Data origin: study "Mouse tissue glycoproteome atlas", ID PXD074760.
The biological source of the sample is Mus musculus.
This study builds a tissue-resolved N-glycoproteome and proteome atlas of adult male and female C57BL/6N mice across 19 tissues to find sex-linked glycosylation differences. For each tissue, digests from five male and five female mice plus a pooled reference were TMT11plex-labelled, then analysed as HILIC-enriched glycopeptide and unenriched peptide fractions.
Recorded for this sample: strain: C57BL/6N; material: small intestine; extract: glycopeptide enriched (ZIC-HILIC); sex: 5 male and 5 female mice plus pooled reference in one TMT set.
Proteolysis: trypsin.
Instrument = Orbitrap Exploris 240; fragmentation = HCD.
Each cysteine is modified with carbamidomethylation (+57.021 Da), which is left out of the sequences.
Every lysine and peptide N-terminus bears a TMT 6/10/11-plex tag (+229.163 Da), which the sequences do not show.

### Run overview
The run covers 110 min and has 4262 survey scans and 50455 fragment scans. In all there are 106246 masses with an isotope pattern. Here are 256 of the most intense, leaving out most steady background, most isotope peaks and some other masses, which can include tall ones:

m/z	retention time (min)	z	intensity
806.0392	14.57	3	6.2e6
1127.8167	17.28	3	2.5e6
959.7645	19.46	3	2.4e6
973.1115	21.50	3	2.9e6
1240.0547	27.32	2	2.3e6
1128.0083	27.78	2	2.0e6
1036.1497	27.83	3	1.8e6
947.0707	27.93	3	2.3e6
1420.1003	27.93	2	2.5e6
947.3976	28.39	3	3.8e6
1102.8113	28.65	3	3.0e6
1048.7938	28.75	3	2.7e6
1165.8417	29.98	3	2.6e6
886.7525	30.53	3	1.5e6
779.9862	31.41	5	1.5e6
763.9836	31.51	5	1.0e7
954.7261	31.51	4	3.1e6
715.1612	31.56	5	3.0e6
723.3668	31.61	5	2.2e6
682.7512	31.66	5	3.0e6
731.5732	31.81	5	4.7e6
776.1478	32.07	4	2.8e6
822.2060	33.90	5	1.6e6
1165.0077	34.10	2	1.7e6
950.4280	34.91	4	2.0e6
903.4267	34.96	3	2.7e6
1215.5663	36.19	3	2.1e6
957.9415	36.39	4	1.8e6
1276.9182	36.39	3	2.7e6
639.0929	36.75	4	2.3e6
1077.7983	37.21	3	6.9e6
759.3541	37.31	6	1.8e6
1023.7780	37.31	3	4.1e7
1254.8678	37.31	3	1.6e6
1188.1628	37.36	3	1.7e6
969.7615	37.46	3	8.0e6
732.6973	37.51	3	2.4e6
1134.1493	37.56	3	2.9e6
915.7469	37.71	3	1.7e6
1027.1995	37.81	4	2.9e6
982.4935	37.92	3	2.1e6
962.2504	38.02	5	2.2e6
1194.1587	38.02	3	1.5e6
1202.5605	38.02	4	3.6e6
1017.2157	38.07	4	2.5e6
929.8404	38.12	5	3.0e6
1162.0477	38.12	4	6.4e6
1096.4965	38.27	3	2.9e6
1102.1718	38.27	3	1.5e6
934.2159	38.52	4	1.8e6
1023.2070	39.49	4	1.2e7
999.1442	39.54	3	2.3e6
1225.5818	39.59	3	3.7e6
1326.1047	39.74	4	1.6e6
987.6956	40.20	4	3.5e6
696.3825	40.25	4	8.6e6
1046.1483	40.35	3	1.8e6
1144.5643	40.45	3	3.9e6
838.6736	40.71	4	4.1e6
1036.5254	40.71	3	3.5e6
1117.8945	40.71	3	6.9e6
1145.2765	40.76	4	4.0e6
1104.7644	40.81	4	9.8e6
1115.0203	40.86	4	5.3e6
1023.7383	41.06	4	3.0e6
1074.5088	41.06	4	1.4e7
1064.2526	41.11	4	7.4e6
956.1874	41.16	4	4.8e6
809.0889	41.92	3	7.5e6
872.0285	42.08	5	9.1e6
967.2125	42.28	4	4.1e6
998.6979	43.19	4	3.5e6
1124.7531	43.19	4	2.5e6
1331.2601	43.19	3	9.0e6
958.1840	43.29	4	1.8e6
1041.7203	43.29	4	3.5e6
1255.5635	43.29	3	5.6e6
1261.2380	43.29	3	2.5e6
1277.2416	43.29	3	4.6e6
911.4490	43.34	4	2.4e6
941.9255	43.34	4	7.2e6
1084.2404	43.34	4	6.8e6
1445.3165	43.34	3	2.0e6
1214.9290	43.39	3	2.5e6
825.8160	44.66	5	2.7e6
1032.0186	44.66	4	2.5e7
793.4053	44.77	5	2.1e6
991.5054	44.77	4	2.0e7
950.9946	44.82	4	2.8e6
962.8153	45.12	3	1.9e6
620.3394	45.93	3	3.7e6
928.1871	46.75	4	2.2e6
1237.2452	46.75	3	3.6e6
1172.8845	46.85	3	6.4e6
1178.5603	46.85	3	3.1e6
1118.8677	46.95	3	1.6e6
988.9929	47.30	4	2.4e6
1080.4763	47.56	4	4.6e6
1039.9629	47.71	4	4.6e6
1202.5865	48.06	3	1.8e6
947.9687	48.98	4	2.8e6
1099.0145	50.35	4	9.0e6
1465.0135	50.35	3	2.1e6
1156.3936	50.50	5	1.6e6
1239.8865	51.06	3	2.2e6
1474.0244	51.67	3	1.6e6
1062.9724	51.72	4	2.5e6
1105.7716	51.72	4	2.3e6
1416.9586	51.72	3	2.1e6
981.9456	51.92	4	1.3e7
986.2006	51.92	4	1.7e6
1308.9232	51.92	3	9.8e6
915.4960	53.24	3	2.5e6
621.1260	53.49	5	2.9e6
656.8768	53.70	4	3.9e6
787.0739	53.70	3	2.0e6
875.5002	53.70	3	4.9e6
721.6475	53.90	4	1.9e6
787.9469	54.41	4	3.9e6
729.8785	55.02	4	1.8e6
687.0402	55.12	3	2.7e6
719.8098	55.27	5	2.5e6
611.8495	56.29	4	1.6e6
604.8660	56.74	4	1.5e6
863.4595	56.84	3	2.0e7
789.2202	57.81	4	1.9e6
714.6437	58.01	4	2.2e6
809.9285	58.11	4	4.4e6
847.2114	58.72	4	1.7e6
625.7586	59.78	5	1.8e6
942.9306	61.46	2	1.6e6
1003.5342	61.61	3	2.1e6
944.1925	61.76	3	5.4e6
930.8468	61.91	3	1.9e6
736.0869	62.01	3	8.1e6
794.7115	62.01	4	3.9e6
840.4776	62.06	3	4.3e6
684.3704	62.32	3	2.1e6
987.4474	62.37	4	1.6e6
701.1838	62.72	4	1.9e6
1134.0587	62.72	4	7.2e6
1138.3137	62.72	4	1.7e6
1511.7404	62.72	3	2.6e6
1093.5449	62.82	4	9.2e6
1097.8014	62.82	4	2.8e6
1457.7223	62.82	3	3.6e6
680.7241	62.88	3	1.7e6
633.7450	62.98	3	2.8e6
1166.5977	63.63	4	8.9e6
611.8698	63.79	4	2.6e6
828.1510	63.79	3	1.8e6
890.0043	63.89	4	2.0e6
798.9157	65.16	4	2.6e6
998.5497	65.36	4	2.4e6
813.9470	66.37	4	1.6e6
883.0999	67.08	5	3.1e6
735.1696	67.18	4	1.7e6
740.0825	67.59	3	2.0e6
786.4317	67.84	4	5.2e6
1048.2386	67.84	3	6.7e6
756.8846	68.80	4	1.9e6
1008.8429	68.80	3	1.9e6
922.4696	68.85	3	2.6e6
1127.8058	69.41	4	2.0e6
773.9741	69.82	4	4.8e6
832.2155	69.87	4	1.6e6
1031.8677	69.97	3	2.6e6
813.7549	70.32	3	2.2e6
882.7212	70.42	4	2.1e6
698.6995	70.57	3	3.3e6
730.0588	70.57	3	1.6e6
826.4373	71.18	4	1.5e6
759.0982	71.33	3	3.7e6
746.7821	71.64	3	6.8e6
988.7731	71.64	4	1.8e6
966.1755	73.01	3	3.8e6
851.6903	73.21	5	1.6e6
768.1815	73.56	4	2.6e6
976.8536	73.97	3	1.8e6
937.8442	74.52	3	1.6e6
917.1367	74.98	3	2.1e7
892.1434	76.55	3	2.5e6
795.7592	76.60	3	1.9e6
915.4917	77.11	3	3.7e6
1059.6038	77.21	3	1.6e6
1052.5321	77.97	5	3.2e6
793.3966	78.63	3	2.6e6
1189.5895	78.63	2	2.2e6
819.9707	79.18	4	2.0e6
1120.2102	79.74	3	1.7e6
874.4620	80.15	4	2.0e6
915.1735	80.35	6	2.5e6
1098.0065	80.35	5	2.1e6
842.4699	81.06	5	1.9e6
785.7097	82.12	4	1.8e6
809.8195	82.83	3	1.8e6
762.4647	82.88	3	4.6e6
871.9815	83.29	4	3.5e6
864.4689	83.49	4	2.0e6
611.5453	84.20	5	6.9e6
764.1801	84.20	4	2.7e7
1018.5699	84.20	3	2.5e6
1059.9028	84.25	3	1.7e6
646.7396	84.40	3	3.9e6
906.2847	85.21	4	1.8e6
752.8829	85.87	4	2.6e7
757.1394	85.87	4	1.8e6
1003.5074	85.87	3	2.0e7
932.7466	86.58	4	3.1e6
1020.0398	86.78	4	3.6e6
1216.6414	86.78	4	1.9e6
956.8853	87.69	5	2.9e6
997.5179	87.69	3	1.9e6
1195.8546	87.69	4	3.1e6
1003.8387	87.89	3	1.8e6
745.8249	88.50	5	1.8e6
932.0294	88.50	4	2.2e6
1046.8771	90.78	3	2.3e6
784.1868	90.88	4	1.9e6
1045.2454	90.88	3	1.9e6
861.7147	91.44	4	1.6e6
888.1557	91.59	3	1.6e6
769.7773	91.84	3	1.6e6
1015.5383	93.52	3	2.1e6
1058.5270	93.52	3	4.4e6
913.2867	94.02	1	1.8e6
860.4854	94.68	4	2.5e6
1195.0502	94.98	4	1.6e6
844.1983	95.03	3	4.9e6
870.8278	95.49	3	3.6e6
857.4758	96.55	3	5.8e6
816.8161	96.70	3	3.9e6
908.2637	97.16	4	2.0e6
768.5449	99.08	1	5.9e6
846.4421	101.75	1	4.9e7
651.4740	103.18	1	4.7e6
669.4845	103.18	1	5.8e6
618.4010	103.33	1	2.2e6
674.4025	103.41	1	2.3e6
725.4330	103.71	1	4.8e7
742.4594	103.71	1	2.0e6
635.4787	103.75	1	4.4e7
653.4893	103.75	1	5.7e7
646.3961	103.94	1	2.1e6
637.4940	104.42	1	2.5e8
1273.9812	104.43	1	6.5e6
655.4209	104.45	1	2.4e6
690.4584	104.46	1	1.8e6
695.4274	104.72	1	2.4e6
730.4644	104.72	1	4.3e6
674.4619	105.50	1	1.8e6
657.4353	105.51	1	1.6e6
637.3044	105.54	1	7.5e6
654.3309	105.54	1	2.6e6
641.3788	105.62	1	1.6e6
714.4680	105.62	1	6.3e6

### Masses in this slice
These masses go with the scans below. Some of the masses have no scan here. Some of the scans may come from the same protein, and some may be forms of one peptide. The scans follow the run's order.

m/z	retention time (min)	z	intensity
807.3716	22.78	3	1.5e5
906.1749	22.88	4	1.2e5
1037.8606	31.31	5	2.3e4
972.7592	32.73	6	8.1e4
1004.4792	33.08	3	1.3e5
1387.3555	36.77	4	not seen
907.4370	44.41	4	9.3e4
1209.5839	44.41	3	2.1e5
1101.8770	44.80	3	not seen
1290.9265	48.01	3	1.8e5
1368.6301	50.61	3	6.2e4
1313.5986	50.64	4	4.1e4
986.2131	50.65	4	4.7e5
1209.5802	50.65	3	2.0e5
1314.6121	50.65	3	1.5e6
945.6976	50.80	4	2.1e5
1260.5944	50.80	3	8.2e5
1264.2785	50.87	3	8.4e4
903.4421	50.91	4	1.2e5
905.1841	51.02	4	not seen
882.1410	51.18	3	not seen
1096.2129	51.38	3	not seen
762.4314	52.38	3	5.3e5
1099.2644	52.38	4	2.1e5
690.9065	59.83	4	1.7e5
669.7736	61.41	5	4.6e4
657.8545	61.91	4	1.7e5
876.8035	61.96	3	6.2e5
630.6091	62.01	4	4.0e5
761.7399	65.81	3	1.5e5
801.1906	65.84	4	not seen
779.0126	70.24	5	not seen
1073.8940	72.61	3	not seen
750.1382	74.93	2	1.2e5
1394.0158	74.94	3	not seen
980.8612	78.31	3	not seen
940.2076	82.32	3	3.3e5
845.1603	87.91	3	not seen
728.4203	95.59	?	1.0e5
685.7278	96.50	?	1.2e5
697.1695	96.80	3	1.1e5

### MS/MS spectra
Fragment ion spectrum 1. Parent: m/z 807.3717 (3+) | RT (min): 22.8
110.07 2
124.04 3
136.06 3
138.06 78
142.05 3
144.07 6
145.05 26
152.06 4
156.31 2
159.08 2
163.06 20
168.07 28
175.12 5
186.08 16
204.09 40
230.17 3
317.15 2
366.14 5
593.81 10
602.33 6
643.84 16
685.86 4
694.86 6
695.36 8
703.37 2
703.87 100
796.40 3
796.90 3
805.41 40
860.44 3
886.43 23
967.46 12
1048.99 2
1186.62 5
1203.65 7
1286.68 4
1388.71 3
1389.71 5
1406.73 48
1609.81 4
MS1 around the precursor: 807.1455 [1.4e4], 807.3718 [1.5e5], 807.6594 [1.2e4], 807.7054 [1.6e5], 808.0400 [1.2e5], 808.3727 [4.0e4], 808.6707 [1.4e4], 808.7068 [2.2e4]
Matched peaks: {"immonium H": 110.07, "oxonium HexNAc fragment": 138.06, "oxonium HexNAc fragment": 144.07, "oxonium HexNAc-2H2O": 168.07, "y1": 175.12, "oxonium HexNAc-H2O": 186.08, "oxonium HexNAc": 204.09, "tag ion": 230.17, "oxonium HexHexNAc": 366.14, "Y0++": 602.33, "y6-H2O": 695.36, "Y1++": 703.87, "Y2++": 805.41, "y7": 860.44, "Y3++": 886.43, "Y4++": 967.46, "Y0": 1203.65, "Y1": 1406.73, "Y2": 1609.81}
Assignment: NFSSHINR with an N-glycan of about 1216 Da, composition not settled (0.90)
Protein: 5'-3' exonuclease PLD4 (Pld4, Q8BG07)

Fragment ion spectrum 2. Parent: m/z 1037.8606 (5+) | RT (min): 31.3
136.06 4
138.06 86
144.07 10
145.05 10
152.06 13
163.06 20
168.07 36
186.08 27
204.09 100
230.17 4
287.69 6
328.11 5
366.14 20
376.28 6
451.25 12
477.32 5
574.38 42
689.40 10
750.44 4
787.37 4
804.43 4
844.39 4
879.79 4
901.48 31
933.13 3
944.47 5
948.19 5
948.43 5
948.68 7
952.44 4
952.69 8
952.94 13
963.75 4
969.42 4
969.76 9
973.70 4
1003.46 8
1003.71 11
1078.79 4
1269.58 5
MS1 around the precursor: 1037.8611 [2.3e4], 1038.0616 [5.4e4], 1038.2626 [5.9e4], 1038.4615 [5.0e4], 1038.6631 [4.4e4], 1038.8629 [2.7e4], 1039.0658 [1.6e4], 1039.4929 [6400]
Matched peaks: none made
Assignment: unknown

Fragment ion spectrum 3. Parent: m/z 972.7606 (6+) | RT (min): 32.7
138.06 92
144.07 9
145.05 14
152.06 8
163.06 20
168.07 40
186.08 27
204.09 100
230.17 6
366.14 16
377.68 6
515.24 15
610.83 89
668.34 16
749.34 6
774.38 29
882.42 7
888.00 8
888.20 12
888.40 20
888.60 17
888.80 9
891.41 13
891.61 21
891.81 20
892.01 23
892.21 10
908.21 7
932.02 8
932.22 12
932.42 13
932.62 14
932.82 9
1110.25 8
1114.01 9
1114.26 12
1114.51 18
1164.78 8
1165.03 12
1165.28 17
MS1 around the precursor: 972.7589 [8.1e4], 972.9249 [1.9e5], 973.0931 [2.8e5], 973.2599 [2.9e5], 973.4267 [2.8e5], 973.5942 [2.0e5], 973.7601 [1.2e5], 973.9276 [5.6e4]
Matched peaks: none made
Assignment: no confident match

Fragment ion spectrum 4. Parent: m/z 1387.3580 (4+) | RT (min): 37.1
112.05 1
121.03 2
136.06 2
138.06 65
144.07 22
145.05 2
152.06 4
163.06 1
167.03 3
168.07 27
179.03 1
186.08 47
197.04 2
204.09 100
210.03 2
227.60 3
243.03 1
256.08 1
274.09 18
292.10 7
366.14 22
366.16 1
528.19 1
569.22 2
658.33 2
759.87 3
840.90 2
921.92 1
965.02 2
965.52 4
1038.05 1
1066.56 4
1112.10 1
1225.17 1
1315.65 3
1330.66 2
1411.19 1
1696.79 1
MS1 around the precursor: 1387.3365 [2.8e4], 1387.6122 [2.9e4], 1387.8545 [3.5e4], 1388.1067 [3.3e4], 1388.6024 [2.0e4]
Matched peaks: none made
Assignment: no confident match

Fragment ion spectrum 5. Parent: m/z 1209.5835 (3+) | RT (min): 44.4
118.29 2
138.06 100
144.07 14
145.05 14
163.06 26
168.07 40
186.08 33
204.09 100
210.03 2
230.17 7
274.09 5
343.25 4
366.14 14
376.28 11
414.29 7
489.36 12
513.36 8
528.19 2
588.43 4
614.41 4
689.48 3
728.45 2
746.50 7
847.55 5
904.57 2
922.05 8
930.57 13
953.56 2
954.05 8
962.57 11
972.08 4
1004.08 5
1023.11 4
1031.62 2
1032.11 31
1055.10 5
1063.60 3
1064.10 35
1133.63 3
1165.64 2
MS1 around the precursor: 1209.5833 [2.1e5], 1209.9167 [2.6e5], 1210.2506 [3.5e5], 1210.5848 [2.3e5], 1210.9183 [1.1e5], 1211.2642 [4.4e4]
Matched peaks: {"oxonium HexNAc fragment": 138.06, "oxonium HexNAc fragment": 144.07, "oxonium HexNAc-2H2O": 168.07, "oxonium HexNAc-H2O": 186.08, "oxonium HexNAc": 204.09, "tag ion": 230.17, "b1": 343.25, "oxonium HexHexNAc": 366.14, "y1": 376.28, "b2": 414.29, "y2": 489.36, "b3": 513.36, "oxonium Hex2HexNAc": 528.19, "y3": 588.43, "b4": 614.41, "y4": 689.48, "b5": 728.45, "y5": 746.50, "y6": 847.55, "Y0++": 962.57, "Y1++": 1064.10, "Y2++": 1165.64}
Assignment: LAVTNTTM[+15.9949]TGTVLK, glycosylated (about 1703 Da of glycan, composition uncertain) (0.90)
Protein: Stromal interaction molecule 1 (Stim1, P70302)

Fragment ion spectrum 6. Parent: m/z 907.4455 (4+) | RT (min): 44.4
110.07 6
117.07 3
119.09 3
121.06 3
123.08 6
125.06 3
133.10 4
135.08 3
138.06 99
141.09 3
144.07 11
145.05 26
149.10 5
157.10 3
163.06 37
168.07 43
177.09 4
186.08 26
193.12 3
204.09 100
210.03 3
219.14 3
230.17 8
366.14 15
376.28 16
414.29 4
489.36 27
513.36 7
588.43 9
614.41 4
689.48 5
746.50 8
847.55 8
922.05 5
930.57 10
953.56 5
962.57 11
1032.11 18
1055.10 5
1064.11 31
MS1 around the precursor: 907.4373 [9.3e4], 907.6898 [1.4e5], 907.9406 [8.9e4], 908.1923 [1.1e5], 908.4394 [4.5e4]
Matched peaks: {"oxonium HexNAc fragment": 138.06, "oxonium HexNAc fragment": 144.07, "oxonium HexNAc-2H2O": 168.07, "oxonium HexNAc-H2O": 186.08, "oxonium HexNAc": 204.09, "tag ion": 230.17, "oxonium HexHexNAc": 366.14, "y1": 376.28, "b2": 414.29, "y2": 489.36, "b3": 513.36, "y3": 588.43, "b4": 614.41, "y4": 689.48, "y5": 746.50, "y6": 847.55, "Y0++": 962.57, "Y1++": 1064.11}
Assignment: LAVTNTTM[+15.9949]TGTVLK, glycosylated (about 1703 Da of glycan, composition uncertain) (0.90)
Protein: Stromal interaction molecule 1 (Stim1, P70302)

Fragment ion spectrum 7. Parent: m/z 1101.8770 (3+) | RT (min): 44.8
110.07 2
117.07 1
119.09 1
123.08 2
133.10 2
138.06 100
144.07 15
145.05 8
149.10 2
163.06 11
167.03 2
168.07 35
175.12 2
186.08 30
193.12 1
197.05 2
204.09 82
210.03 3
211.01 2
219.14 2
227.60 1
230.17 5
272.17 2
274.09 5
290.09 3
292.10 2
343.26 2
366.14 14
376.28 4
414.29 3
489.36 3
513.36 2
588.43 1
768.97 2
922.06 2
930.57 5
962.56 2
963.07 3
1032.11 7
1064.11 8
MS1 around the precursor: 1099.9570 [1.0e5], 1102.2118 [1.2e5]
Matched peaks: {"oxonium HexNAc fragment": 138.06, "oxonium HexNAc fragment": 144.07, "oxonium HexNAc-2H2O": 168.07, "oxonium HexNAc-H2O": 186.08, "oxonium HexNAc": 204.09, "tag ion": 230.17, "b1": 343.26, "oxonium HexHexNAc": 366.14, "y1": 376.28, "b2": 414.29, "y2": 489.36, "b3": 513.36, "y3": 588.43, "Y0++": 962.56, "Y0++ M+1": 963.07, "Y1++": 1064.11}
Assignment: LAVTNTTM[+15.9949]TGTVLK carrying about 1378 Da of N-glycan of unsettled composition, taking the precursor as the M+1 isotope peak (0.90)
Protein: Stromal interaction molecule 1 (Stim1, P70302)

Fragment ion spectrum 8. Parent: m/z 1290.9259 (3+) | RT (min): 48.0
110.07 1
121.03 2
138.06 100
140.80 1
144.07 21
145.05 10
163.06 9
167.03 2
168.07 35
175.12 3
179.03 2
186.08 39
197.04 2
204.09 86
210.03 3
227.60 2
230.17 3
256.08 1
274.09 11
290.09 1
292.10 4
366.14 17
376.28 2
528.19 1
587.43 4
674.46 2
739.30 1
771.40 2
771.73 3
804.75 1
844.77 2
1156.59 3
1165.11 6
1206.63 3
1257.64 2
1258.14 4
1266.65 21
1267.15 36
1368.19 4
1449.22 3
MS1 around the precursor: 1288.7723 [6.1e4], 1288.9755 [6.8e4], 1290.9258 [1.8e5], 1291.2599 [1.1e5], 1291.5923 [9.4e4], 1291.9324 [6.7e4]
Matched peaks: {"oxonium HexNAc fragment": 138.06, "oxonium HexNAc fragment": 144.07, "oxonium HexNAc-2H2O": 168.07, "y1": 175.12, "oxonium HexNAc-H2O": 186.08, "oxonium HexNAc": 204.09, "tag ion": 230.17, "oxonium HexHexNAc": 366.14, "oxonium Hex2HexNAc": 528.19, "b1": 587.43, "b2": 674.46, "y6": 739.30, "Y1+++": 844.77, "Y0++": 1165.11, "Y1++": 1266.65, "Y1++ M+1": 1267.15, "Y2++": 1368.19, "Y3++": 1449.22}
Assignment: KSPLTGTWNFTSCSER carrying about 1541 Da of N-glycan of unsettled composition, taking the precursor as the M+1 isotope peak (0.90)
Protein: Lymphocyte antigen 75 (Ly75, Q60767)

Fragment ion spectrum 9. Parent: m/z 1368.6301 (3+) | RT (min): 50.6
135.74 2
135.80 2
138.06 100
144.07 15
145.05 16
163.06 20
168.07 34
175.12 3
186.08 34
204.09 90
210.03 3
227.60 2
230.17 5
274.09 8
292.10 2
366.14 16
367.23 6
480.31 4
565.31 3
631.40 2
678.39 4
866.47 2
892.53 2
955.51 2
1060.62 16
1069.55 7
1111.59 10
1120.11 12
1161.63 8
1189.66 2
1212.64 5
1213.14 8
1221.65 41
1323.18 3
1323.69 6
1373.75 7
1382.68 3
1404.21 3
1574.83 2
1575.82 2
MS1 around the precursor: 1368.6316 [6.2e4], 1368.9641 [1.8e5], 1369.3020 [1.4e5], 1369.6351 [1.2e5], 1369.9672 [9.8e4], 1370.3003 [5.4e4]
Matched peaks: {"oxonium HexNAc fragment": 138.06, "oxonium HexNAc fragment": 144.07, "oxonium HexNAc-2H2O": 168.07, "y1": 175.12, "oxonium HexNAc-H2O": 186.08, "oxonium HexNAc": 204.09, "tag ion": 230.17, "oxonium HexHexNAc": 366.14, "b1": 367.23, "b2": 480.31, "y5": 565.31, "y6": 678.39, "b6": 866.47, "y8": 892.53, "y10": 1060.62, "Y0++": 1120.11, "y11": 1189.66, "Y1++": 1221.65, "Y2++": 1323.18, "Y2++ M+1": 1323.69, "y13": 1373.75, "Y3++": 1404.21, "y15": 1574.83, "y15 M+1": 1575.82}
Assignment: HLNASNPSEPATIIFTAAR carrying about 1865 Da of N-glycan of unsettled composition (0.90)
Protein: Torsin-1A-interacting protein 2 (Tor1aip2, Q8BYU6)

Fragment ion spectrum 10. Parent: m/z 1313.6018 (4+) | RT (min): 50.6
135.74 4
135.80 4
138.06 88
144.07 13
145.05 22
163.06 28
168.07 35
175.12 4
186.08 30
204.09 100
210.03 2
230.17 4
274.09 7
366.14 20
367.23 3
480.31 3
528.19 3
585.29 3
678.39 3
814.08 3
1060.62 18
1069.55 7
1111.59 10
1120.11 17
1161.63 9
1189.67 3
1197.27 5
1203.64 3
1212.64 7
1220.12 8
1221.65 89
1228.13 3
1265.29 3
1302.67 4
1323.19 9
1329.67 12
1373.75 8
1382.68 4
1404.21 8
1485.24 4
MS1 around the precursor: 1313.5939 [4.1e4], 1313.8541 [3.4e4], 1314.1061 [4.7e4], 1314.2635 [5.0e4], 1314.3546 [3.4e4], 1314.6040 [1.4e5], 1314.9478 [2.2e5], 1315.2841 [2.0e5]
Matched peaks: {"oxonium HexNAc fragment": 138.06, "oxonium HexNAc fragment": 144.07, "oxonium HexNAc-2H2O": 168.07, "y1": 175.12, "oxonium HexNAc-H2O": 186.08, "oxonium HexNAc": 204.09, "tag ion": 230.17, "oxonium HexHexNAc": 366.14, "b1": 367.23, "b2": 480.31, "oxonium Hex2HexNAc": 528.19, "y6": 678.39, "y10": 1060.62, "Y0++": 1120.11, "y11": 1189.67, "Y1++": 1221.65, "Y2++": 1323.19, "b11-H2O": 1329.67, "y13": 1373.75, "Y3++": 1404.21, "Y4++": 1485.24}
Assignment: HLNASNPSEPATIIFTAAR plus an N-glycan near 3010 Da; its composition is open, taking the precursor as the M+2 isotope peak (0.90)
Protein: Torsin-1A-interacting protein 2 (Tor1aip2, Q8BYU6)

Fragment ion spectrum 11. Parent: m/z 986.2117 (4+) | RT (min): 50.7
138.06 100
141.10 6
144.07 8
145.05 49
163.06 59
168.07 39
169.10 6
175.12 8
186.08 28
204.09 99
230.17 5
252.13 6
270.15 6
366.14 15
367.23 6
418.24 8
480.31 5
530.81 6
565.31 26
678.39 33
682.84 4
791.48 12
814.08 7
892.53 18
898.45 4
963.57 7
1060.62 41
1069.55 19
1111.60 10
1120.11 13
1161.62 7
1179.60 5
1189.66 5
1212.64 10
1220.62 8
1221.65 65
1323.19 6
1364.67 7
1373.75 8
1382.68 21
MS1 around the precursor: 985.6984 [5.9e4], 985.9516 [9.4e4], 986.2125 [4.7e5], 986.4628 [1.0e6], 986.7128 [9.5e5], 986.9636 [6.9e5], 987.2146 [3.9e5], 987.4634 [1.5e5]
Matched peaks: {"oxonium HexNAc fragment": 138.06, "internal PA-CO": 141.10, "oxonium HexNAc fragment": 144.07, "oxonium HexNAc-2H2O": 168.07, "internal PA": 169.10, "y1": 175.12, "oxonium HexNAc-H2O": 186.08, "oxonium HexNAc": 204.09, "tag ion": 230.17, "internal PAT-H2O": 252.13, "internal PAT": 270.15, "oxonium HexHexNAc": 366.14, "b1": 367.23, "y4": 418.24, "b2": 480.31, "y10++": 530.81, "y5": 565.31, "y6": 678.39, "y7": 791.48, "y8": 892.53, "y9": 963.57, "y10": 1060.62, "Y0++": 1120.11, "b9": 1179.60, "y11": 1189.66, "Y1++": 1221.65, "Y2++": 1323.19, "y13": 1373.75}
Assignment: HLNASNPSEPATIIFTAAR plus an N-glycan near 1703 Da; its composition is open (0.90)
Protein: Torsin-1A-interacting protein 2 (Tor1aip2, Q8BYU6)

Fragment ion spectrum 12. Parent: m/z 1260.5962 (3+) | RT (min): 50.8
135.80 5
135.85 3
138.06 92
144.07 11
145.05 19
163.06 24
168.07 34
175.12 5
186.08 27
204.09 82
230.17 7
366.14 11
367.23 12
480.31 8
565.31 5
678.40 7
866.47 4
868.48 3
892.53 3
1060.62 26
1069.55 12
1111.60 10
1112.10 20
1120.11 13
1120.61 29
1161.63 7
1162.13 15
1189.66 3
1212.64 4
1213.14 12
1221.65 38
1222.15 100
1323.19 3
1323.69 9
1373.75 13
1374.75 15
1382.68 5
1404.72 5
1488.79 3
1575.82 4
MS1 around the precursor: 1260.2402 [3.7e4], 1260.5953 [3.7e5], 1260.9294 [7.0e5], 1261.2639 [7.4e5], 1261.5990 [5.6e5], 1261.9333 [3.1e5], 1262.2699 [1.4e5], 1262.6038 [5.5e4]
Matched peaks: {"oxonium HexNAc fragment": 138.06, "oxonium HexNAc fragment": 144.07, "oxonium HexNAc-2H2O": 168.07, "y1": 175.12, "oxonium HexNAc-H2O": 186.08, "oxonium HexNAc": 204.09, "tag ion": 230.17, "oxonium HexHexNAc": 366.14, "b1": 367.23, "b2": 480.31, "y5": 565.31, "y6": 678.40, "b6": 866.47, "y8": 892.53, "y10": 1060.62, "Y0++": 1120.11, "Y0++ M+1": 1120.61, "y11": 1189.66, "Y1++": 1221.65, "Y1++ M+1": 1222.15, "Y2++": 1323.19, "Y2++ M+1": 1323.69, "y13": 1373.75, "y13 M+1": 1374.75}
Assignment: HLNASNPSEPATIIFTAAR with an N-glycan of about 1541 Da, composition not settled (0.90)
Protein: Torsin-1A-interacting protein 2 (Tor1aip2, Q8BYU6)

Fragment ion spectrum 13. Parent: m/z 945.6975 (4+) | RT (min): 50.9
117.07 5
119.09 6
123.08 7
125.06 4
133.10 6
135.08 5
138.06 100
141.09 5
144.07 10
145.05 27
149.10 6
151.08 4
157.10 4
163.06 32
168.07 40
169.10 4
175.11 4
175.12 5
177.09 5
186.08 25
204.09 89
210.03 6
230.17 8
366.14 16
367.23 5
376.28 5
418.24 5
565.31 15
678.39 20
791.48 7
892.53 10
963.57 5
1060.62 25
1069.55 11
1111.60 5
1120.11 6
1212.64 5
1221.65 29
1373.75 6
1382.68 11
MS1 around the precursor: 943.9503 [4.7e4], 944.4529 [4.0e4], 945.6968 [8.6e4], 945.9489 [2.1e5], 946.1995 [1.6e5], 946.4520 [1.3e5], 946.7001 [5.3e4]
Matched peaks: {"oxonium HexNAc fragment": 138.06, "oxonium HexNAc fragment": 144.07, "oxonium HexNAc-2H2O": 168.07, "internal PA": 169.10, "y1": 175.12, "oxonium HexNAc-H2O": 186.08, "oxonium HexNAc": 204.09, "tag ion": 230.17, "oxonium HexHexNAc": 366.14, "b1": 367.23, "y4": 418.24, "y5": 565.31, "y6": 678.39, "y7": 791.48, "y8": 892.53, "y9": 963.57, "y10": 1060.62, "Y0++": 1120.11, "Y1++": 1221.65, "y13": 1373.75}
Assignment: HLNASNPSEPATIIFTAAR with an N-glycan of about 1541 Da, composition not settled (0.90)
Protein: Torsin-1A-interacting protein 2 (Tor1aip2, Q8BYU6)

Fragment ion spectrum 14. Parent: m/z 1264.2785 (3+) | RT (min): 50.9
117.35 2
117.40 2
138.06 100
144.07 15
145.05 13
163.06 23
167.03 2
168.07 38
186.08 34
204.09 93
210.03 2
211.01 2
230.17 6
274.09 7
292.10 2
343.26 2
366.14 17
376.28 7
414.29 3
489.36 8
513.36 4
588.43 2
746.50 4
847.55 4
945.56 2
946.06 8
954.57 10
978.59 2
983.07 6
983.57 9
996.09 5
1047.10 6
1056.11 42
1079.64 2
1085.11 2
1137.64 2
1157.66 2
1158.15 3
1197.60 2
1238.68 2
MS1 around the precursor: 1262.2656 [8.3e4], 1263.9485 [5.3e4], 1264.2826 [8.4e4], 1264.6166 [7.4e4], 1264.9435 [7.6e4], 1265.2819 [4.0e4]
Matched peaks: {"oxonium HexNAc fragment": 138.06, "oxonium HexNAc fragment": 144.07, "oxonium HexNAc-2H2O": 168.07, "oxonium HexNAc-H2O": 186.08, "oxonium HexNAc": 204.09, "tag ion": 230.17, "oxonium NeuAc-H2O": 274.09, "oxonium NeuAc": 292.10, "b1": 343.26, "oxonium HexHexNAc": 366.14, "y1": 376.28, "b2": 414.29, "y2": 489.36, "b3": 513.36, "y3": 588.43, "y5": 746.50, "y6": 847.55, "Y0++": 954.57, "y7": 978.59, "Y1++": 1056.11, "y8": 1079.64, "Y3++": 1238.68}
Assignment: LAVTNTTMTGTVLK carrying about 1882 Da of N-glycan of unsettled composition, taking the precursor as the M+1 isotope peak (0.90)
Protein: Stromal interaction molecule 1 (Stim1, P70302)

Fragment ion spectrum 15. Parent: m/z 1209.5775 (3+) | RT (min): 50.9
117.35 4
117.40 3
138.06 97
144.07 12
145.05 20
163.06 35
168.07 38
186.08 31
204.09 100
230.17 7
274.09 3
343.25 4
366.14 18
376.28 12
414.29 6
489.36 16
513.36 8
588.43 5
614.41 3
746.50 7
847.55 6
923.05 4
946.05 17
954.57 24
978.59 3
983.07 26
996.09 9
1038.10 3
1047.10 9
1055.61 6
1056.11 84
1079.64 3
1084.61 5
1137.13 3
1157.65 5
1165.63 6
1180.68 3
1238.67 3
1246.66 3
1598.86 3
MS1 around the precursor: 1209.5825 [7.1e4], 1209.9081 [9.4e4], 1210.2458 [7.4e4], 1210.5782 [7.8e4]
Matched peaks: none made
Assignment: none found

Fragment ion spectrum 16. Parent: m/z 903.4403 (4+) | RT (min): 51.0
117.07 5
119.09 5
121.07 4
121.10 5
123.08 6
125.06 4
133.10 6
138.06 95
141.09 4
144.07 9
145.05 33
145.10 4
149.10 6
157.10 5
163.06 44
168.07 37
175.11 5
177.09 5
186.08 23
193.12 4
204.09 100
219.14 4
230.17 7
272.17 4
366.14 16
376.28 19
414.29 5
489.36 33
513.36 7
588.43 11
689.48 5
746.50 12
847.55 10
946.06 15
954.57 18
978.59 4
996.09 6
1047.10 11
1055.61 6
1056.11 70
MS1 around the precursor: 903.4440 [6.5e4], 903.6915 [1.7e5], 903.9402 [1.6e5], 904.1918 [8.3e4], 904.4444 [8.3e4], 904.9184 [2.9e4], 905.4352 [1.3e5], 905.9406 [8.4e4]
Matched peaks: {"oxonium HexNAc fragment": 138.06, "oxonium HexNAc fragment": 144.07, "oxonium HexNAc-2H2O": 168.07, "oxonium HexNAc-H2O": 186.08, "oxonium HexNAc": 204.09, "tag ion": 230.17, "oxonium HexHexNAc": 366.14, "y1": 376.28, "b2": 414.29, "y2": 489.36, "b3": 513.36, "y3": 588.43, "y4": 689.48, "y5": 746.50, "y6": 847.55, "Y0++": 954.57, "y7": 978.59, "Y1++": 1056.11}
Assignment: LAVTNTTMTGTVLK, glycosylated (about 1703 Da of glycan, composition uncertain) (0.90)
Protein: Stromal interaction molecule 1 (Stim1, P70302)

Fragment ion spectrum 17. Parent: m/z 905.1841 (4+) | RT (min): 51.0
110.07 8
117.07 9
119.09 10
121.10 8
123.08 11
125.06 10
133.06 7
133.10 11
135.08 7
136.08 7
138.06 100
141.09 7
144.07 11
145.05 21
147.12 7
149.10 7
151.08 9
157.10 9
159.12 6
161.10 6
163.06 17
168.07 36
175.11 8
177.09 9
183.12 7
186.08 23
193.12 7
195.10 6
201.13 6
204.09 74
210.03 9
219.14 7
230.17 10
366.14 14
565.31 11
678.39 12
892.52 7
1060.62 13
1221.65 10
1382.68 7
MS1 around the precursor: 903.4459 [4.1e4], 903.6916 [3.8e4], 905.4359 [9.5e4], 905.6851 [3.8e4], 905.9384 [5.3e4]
Matched peaks: none made
Assignment: none found

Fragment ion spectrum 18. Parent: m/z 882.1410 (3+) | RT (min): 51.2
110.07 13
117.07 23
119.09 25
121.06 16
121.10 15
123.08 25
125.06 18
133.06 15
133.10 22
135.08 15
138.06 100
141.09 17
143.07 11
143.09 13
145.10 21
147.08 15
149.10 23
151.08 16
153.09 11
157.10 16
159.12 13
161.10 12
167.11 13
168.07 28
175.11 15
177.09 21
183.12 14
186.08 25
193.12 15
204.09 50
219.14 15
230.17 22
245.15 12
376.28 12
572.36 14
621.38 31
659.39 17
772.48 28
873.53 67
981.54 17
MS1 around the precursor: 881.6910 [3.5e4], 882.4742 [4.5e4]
Matched peaks: {"tag ion": 230.17, "y1": 376.28, "y4": 621.38, "y8": 981.54}
Assignment: ELVSSTVSGAQEM[+15.9949]VSSSVSSAK (0.60)
Protein: Perilipin-3 (Plin3, Q9DBG5), if the peptide is right

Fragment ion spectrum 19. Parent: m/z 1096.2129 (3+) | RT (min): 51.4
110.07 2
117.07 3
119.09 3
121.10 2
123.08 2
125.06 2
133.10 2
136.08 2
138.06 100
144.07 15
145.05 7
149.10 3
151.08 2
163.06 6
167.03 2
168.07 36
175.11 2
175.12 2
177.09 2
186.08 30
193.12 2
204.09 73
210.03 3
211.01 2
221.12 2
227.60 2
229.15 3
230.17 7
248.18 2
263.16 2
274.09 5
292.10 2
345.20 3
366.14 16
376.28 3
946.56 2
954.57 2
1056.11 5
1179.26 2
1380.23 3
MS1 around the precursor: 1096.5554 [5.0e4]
Matched peaks: none made
Assignment: none found

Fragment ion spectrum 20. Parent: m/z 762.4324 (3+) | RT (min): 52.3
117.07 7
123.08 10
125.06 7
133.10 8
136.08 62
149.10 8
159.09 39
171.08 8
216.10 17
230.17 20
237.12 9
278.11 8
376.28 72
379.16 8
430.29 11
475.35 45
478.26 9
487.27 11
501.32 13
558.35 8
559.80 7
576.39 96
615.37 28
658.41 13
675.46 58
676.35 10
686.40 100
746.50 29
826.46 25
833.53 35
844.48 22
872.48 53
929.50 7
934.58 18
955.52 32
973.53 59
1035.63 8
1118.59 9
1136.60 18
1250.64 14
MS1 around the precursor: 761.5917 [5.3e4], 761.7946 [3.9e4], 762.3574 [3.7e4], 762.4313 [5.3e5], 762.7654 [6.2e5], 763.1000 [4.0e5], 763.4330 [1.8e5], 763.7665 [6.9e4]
Matched peaks: {"immonium Y": 136.08, "immonium W": 159.09, "internal NT": 216.10, "tag ion": 230.17, "internal YN": 278.11, "y1": 376.28, "internal TYN": 379.16, "b2": 430.29, "y2": 475.35, "b3": 501.32, "b4": 558.35, "y3": 576.39, "b5": 615.37, "a6": 658.41, "y4": 675.46, "b6": 686.40, "y5": 746.50, "y6": 833.53, "a7": 844.48, "b7": 872.48, "y7": 934.58, "b8-H2O": 955.52, "b8": 973.53, "y8": 1035.63, "b9-H2O": 1118.59, "b9": 1136.60, "b10": 1250.64}
Assignment: TVAGGAWTYNTTSAVTVK (0.99)
Protein: Large ribosomal subunit protein eL43 (Rpl37a, P61514)

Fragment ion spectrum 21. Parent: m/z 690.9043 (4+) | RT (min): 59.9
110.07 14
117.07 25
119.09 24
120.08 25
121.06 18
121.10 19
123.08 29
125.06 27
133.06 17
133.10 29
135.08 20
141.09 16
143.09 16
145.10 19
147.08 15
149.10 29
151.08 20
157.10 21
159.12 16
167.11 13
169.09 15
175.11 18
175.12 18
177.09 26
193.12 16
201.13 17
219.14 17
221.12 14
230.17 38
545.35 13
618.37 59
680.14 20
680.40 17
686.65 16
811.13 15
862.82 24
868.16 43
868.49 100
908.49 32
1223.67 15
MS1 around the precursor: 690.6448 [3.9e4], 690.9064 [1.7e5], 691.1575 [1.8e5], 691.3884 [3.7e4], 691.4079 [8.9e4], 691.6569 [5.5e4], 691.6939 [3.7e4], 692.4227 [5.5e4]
Matched peaks: {"immonium F": 120.08, "y1": 175.12, "tag ion": 230.17, "b3": 545.35, "y12+++": 618.37, "p-NH3++++": 686.65, "b17+++": 862.82, "b6": 908.49}
Assignment: TTIFTDAKESSTVFELKR (0.60)
Protein: Elongin-B (Elob, P62869), if the peptide is right

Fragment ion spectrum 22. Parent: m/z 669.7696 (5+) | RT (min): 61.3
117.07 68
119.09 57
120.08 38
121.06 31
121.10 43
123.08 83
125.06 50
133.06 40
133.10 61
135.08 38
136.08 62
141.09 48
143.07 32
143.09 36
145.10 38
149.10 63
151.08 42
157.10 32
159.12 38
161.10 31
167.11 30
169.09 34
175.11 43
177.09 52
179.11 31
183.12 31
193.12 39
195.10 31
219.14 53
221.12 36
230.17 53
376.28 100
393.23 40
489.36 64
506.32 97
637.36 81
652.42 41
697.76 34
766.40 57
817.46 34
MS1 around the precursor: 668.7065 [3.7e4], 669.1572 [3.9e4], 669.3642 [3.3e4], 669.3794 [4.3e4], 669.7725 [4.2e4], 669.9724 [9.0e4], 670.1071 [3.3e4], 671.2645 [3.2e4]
Matched peaks: {"immonium F": 120.08, "immonium Y": 136.08, "tag ion": 230.17, "y1": 376.28, "b1": 393.23, "y2": 489.36, "b2": 506.32, "b3": 637.36, "y3": 652.42, "y11+++": 697.76, "b4": 766.40, "y14+++": 817.46}
Assignment: YLMEEDEDAYKKQFSQYIK (0.99)
Protein: Large ribosomal subunit protein uL18 (Rpl5, P47962)

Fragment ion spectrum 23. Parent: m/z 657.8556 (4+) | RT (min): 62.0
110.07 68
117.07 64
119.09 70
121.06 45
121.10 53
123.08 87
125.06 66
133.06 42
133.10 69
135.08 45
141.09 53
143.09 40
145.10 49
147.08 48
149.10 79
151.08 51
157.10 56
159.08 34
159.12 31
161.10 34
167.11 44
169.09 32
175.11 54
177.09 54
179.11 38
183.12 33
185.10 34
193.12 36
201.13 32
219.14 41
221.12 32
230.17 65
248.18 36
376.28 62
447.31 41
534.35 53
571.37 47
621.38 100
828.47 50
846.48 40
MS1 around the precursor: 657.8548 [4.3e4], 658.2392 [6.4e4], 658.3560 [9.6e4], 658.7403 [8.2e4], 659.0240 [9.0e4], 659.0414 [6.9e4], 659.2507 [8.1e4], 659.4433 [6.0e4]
Matched peaks: {"tag ion": 230.17, "y1": 376.28, "y2": 447.31, "y3": 534.35, "b3": 571.37, "y4": 621.38, "b6-H2O": 828.47, "b6": 846.48}
Assignment: ELVSSTVSGAQEMVSSSVSSAK (0.90)
Protein: Perilipin-3 (Plin3, Q9DBG5)

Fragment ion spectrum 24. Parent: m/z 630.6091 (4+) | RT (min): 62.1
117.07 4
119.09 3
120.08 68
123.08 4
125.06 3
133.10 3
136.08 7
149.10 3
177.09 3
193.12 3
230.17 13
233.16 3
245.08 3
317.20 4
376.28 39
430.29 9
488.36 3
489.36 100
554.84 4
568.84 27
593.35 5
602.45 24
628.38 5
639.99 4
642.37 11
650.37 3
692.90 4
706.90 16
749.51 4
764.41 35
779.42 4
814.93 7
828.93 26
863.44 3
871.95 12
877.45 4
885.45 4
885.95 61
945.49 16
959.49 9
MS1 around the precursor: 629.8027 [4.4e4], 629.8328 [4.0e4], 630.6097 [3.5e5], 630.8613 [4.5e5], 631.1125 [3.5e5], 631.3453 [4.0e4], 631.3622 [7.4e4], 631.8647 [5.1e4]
Matched peaks: {"immonium F": 120.08, "immonium Y": 136.08, "tag ion": 230.17, "internal ED": 245.08, "b1": 317.20, "y1": 376.28, "b2": 430.29, "y2": 489.36, "b6++": 568.84, "b3": 593.35, "y3": 602.45, "b7++": 642.37, "b4": 650.37, "b8++": 706.90, "y4": 749.51, "b9++": 764.41, "b5": 779.42, "b10++": 828.93, "b11-NH3++": 877.45, "b11++": 885.95, "b12++": 959.49}
Assignment: SIYGEKFEDENFILK (0.99)
Protein: Peptidyl-prolyl cis-trans isomerase A (Ppia, P17742)

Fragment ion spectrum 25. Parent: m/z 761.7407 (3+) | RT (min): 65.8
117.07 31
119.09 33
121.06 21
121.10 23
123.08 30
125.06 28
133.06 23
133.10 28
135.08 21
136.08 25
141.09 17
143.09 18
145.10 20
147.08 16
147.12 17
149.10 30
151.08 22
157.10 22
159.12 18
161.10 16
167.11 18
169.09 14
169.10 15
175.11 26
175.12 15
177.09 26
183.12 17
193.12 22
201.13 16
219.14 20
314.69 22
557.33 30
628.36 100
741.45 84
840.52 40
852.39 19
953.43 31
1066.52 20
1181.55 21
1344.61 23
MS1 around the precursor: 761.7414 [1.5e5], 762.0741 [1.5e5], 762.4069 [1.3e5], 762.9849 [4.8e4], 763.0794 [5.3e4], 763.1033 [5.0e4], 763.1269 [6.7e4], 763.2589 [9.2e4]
Matched peaks: {"immonium Y": 136.08, "y1": 175.12, "b4": 557.33, "b5": 628.36, "b6": 741.45, "b7": 840.52, "y7": 852.39, "y8": 953.43, "y9": 1066.52, "y10": 1181.55, "y11": 1344.61}
Assignment: GAQAAIVVYDITNEESFAR (0.99)
Protein: Ras-related protein Rab-5A (Rab5a, Q9CQD1)

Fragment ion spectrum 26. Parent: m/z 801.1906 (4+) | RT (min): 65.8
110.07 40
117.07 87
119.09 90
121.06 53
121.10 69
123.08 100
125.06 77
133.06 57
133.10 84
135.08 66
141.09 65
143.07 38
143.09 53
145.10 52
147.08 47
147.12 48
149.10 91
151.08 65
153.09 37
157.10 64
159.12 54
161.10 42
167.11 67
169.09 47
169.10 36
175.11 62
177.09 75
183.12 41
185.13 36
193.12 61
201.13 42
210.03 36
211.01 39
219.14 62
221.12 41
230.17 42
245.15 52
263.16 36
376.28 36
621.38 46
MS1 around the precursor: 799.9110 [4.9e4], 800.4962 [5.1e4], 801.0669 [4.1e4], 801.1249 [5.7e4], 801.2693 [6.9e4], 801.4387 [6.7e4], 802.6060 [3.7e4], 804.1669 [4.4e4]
Matched peaks: {"tag ion": 230.17, "y1": 376.28, "y4": 621.38}
Assignment: DTKELVSSTVSGAQEMVSSSVSSAK (0.60)
Protein: Perilipin-3 (Plin3, Q9DBG5), if the peptide is right

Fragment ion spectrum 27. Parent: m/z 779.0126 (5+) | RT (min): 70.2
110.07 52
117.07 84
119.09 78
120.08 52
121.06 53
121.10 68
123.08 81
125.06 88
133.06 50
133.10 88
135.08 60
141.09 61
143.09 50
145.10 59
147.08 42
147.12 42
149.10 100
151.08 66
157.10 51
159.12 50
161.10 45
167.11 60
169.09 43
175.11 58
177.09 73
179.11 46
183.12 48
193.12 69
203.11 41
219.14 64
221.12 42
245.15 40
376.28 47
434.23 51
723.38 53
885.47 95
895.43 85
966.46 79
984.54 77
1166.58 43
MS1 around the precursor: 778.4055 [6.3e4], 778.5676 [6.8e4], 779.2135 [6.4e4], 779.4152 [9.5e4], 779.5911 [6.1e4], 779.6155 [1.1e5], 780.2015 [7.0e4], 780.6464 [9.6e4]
Matched peaks: {"immonium H": 110.07, "immonium F": 120.08}
Assignment: LGQHVPTLHPTSEELTIAGMTFTTFDLGGHVQAR (0.60); else PEPWGPSWDAAPTPGPAPWGPRELSQKHGLGR at M+1 (0.05)
More than one sequence is compatible with the scan.
Protein: Small COPII coat GTPase SAR1B (Sar1b, Q9CQC9), if the peptide is right

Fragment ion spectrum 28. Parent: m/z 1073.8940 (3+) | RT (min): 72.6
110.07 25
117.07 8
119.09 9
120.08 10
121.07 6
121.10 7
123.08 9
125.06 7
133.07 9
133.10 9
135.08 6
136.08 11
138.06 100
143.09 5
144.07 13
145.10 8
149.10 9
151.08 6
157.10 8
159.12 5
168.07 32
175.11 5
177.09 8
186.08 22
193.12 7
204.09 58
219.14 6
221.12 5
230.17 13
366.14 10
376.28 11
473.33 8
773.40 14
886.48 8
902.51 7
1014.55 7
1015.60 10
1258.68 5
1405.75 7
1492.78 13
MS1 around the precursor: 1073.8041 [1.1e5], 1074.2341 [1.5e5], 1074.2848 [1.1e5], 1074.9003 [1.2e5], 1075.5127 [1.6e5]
Matched peaks: {"immonium H": 110.07, "immonium F": 120.08, "tag ion": 230.17, "b5": 773.40, "b6": 886.48, "y9": 902.51, "b7": 1014.55, "y10": 1015.60, "y12": 1258.68, "y13": 1405.75, "y14": 1492.78}
Assignment: SQVNDLQATFSGIHSFQDLSAGVLAQTR (0.90)
Protein: Perilipin-3 (Plin3, Q9DBG5)

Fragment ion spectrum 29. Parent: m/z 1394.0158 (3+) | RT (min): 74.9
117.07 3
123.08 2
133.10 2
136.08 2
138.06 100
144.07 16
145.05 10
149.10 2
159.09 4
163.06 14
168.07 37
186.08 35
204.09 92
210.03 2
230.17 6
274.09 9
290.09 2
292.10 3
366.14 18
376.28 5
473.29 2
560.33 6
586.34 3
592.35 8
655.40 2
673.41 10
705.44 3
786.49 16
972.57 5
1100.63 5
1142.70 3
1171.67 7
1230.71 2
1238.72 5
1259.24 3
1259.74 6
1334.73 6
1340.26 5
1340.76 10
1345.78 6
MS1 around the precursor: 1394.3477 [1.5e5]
Matched peaks: {"immonium Y": 136.08, "oxonium HexNAc fragment": 138.06, "oxonium HexNAc fragment": 144.07, "immonium W": 159.09, "oxonium HexNAc-2H2O": 168.07, "oxonium HexNAc-H2O": 186.08, "oxonium HexNAc": 204.09, "tag ion": 230.17, "oxonium HexHexNAc": 366.14, "y1": 376.28, "b3": 473.29, "b4": 560.33, "y3": 592.35, "b5-H2O": 655.40, "b5": 673.41, "y4": 705.44, "b6": 786.49, "b7": 972.57, "b8": 1100.63, "y8": 1142.70, "b9": 1171.67, "Y0++": 1238.72, "b10": 1334.73, "Y1++": 1340.26, "Y1++ M+1": 1340.76}
Assignment: TAASILWQAYPILNISEK carrying about 1703 Da of N-glycan of unsettled composition, taking the precursor as the M+1 isotope peak (0.90)
Protein: Liver carboxylesterase 1 (Ces1, Q8VCC2)

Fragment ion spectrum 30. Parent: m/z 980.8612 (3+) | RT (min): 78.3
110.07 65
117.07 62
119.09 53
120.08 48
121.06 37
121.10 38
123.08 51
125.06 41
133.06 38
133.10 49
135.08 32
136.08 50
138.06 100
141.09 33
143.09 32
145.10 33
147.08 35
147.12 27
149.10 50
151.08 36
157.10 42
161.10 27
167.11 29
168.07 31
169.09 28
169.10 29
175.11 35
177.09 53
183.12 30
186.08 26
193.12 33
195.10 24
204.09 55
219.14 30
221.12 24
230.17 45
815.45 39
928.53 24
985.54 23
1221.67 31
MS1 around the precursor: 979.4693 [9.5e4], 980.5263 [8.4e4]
Matched peaks: {"immonium H": 110.07, "tag ion": 230.17, "b5": 815.45, "b6": 928.53, "y12": 1221.67}
Assignment: DITQQLQSMCVALGASIQGLPSHVR at M+2 (0.60)
Protein: Perilipin-3 (Plin3, Q9DBG5), if the peptide is right

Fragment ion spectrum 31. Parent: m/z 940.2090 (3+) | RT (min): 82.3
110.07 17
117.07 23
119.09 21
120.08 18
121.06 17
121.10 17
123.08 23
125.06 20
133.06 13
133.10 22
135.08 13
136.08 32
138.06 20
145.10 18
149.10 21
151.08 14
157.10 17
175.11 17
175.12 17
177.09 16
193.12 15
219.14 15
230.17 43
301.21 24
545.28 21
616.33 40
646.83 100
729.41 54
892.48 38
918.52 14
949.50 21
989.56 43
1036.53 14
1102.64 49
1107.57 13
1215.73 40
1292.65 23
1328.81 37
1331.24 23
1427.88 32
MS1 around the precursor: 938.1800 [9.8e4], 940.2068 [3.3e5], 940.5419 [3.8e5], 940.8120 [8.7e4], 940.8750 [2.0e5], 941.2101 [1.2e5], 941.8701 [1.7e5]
Matched peaks: {"immonium Y": 136.08, "y1": 175.12, "tag ion": 230.17, "b1": 301.21, "b3": 616.33, "b4": 729.41, "b5": 892.48, "y5": 918.52, "b6": 949.50, "y6": 989.56, "b7": 1036.53, "y7": 1102.64, "b8": 1107.57, "y8": 1215.73, "b10": 1292.65, "y9": 1328.81, "y10": 1427.88}
Assignment: AWELYGSANAVVLLIAQEKER (0.99)
Protein: Glutathione synthetase (Gss, P51855)

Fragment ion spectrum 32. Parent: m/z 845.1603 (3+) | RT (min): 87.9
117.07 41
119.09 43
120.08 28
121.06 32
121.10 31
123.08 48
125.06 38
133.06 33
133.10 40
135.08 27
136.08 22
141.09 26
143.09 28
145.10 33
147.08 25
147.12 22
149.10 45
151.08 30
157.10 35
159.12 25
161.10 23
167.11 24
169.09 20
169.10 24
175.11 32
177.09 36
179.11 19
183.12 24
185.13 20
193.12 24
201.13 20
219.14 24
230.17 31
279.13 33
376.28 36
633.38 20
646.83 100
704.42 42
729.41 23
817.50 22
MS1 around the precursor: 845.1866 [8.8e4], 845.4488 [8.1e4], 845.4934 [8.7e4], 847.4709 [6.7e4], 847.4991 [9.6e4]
Against scan 31, the neutral mass is about 285.15 Da lighter. Recurring here: that scan's b4. Moved by the same mass: that scan's y5 to 633.38 (y3 here), y6 to 704.42 (y4 here), y7 to 817.50 (y5 here).
Matched peaks: {"immonium Y": 136.08, "tag ion": 230.17, "y1": 376.28, "y3": 633.38, "y4": 704.42, "b4": 729.41, "y5": 817.50}
Assignment: AWELYGSANAVVLLIAQEK (0.90)
Protein: Glutathione synthetase (Gss, P51855)

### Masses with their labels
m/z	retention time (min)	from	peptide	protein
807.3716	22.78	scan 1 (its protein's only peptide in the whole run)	NFSSHINR with an N-glycan of about 1216 Da, composition not settled	Pld4 (rests on one peptide)
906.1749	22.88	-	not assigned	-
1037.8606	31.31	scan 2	not assigned	-
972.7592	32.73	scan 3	not assigned	-
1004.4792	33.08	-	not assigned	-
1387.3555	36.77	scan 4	not assigned	-
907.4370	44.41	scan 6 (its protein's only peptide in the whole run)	LAVTNTTM[+15.9949]TGTVLK carrying about 1703 Da of N-glycan of unsettled composition	Stim1 (rests on one peptide)
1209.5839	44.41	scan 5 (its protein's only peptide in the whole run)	LAVTNTTM[+15.9949]TGTVLK carrying about 1703 Da of N-glycan of unsettled composition	Stim1 (rests on one peptide)
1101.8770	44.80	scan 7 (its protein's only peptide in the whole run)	LAVTNTTM[+15.9949]TGTVLK, glycosylated (about 1378 Da of glycan, composition uncertain), taking the precursor as the M+1 isotope peak	Stim1 (rests on one peptide)
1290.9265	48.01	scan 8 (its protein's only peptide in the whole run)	KSPLTGTWNFTSCSER, glycosylated (about 1541 Da of glycan, composition uncertain), taking the precursor as the M+1 isotope peak	Ly75 (rests on one peptide)
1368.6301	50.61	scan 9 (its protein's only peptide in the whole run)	HLNASNPSEPATIIFTAAR carrying about 1865 Da of N-glycan of unsettled composition	Tor1aip2 (rests on one peptide)
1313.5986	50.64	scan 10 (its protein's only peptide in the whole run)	HLNASNPSEPATIIFTAAR plus an N-glycan near 3010 Da; its composition is open, taking the precursor as the M+2 isotope peak	Tor1aip2 (rests on one peptide)
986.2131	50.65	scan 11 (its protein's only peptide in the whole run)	HLNASNPSEPATIIFTAAR, glycosylated (about 1703 Da of glycan, composition uncertain)	Tor1aip2 (rests on one peptide)
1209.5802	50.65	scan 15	not assigned	-
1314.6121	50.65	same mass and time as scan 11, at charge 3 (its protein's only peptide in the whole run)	HLNASNPSEPATIIFTAAR with an N-glycan of about 1703 Da, composition not settled	Tor1aip2 (rests on one peptide)
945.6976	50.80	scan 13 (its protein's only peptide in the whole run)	HLNASNPSEPATIIFTAAR plus an N-glycan near 1541 Da; its composition is open	Tor1aip2 (rests on one peptide)
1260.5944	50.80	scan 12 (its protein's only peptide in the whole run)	HLNASNPSEPATIIFTAAR carrying about 1541 Da of N-glycan of unsettled composition	Tor1aip2 (rests on one peptide)
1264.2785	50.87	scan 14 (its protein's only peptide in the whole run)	LAVTNTTMTGTVLK carrying about 1882 Da of N-glycan of unsettled composition, taking the precursor as the M+1 isotope peak	Stim1 (rests on one peptide)
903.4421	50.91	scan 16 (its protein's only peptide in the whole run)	LAVTNTTMTGTVLK with an N-glycan of about 1703 Da, composition not settled	Stim1 (rests on one peptide)
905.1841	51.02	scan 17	not assigned	-
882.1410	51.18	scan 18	ELVSSTVSGAQEM[+15.9949]VSSSVSSAK (uncertain)	Plin3, if the peptide is right
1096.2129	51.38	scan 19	not assigned	-
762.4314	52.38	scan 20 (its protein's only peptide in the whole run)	TVAGGAWTYNTTSAVTVK	Rpl37a (rests on one peptide)
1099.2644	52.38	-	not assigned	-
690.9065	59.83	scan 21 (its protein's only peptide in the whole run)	TTIFTDAKESSTVFELKR (uncertain)	Elob, if the peptide is right (rests on one peptide)
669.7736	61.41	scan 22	YLMEEDEDAYKKQFSQYIK	Rpl5
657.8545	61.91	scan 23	ELVSSTVSGAQEMVSSSVSSAK	Plin3
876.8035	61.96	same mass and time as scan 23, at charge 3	ELVSSTVSGAQEMVSSSVSSAK	Plin3
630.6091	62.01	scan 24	SIYGEKFEDENFILK	Ppia
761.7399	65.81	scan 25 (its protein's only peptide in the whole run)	GAQAAIVVYDITNEESFAR	Rab5a (rests on one peptide)
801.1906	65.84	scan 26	DTKELVSSTVSGAQEMVSSSVSSAK (uncertain)	Plin3, if the peptide is right
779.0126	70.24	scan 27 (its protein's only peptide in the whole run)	LGQHVPTLHPTSEELTIAGMTFTTFDLGGHVQAR (uncertain)	Sar1b, if the peptide is right (rests on one peptide)
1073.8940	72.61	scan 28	SQVNDLQATFSGIHSFQDLSAGVLAQTR	Plin3
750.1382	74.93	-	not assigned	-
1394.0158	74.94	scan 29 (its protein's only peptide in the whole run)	TAASILWQAYPILNISEK, glycosylated (about 1703 Da of glycan, composition uncertain), taking the precursor as the M+1 isotope peak	Ces1 (rests on one peptide)
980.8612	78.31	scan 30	DITQQLQSMCVALGASIQGLPSHVR at M+2 (uncertain)	Plin3, if the peptide is right
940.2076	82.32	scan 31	AWELYGSANAVVLLIAQEKER	Gss
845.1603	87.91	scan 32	AWELYGSANAVVLLIAQEK	Gss
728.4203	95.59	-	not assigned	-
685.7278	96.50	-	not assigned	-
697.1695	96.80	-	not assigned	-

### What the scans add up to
- Scans 23 and 28: 2 peptides of Perilipin-3 (Plin3, Q9DBG5). These scans cover residues 123-144 and 368-395 of its 437 residues. Scans 18, 26 and 30 may belong here too.
- Scans 31 and 32: 2 peptides of Glutathione synthetase (Gss, P51855). These scans cover residues 195-215 of its 474 residues.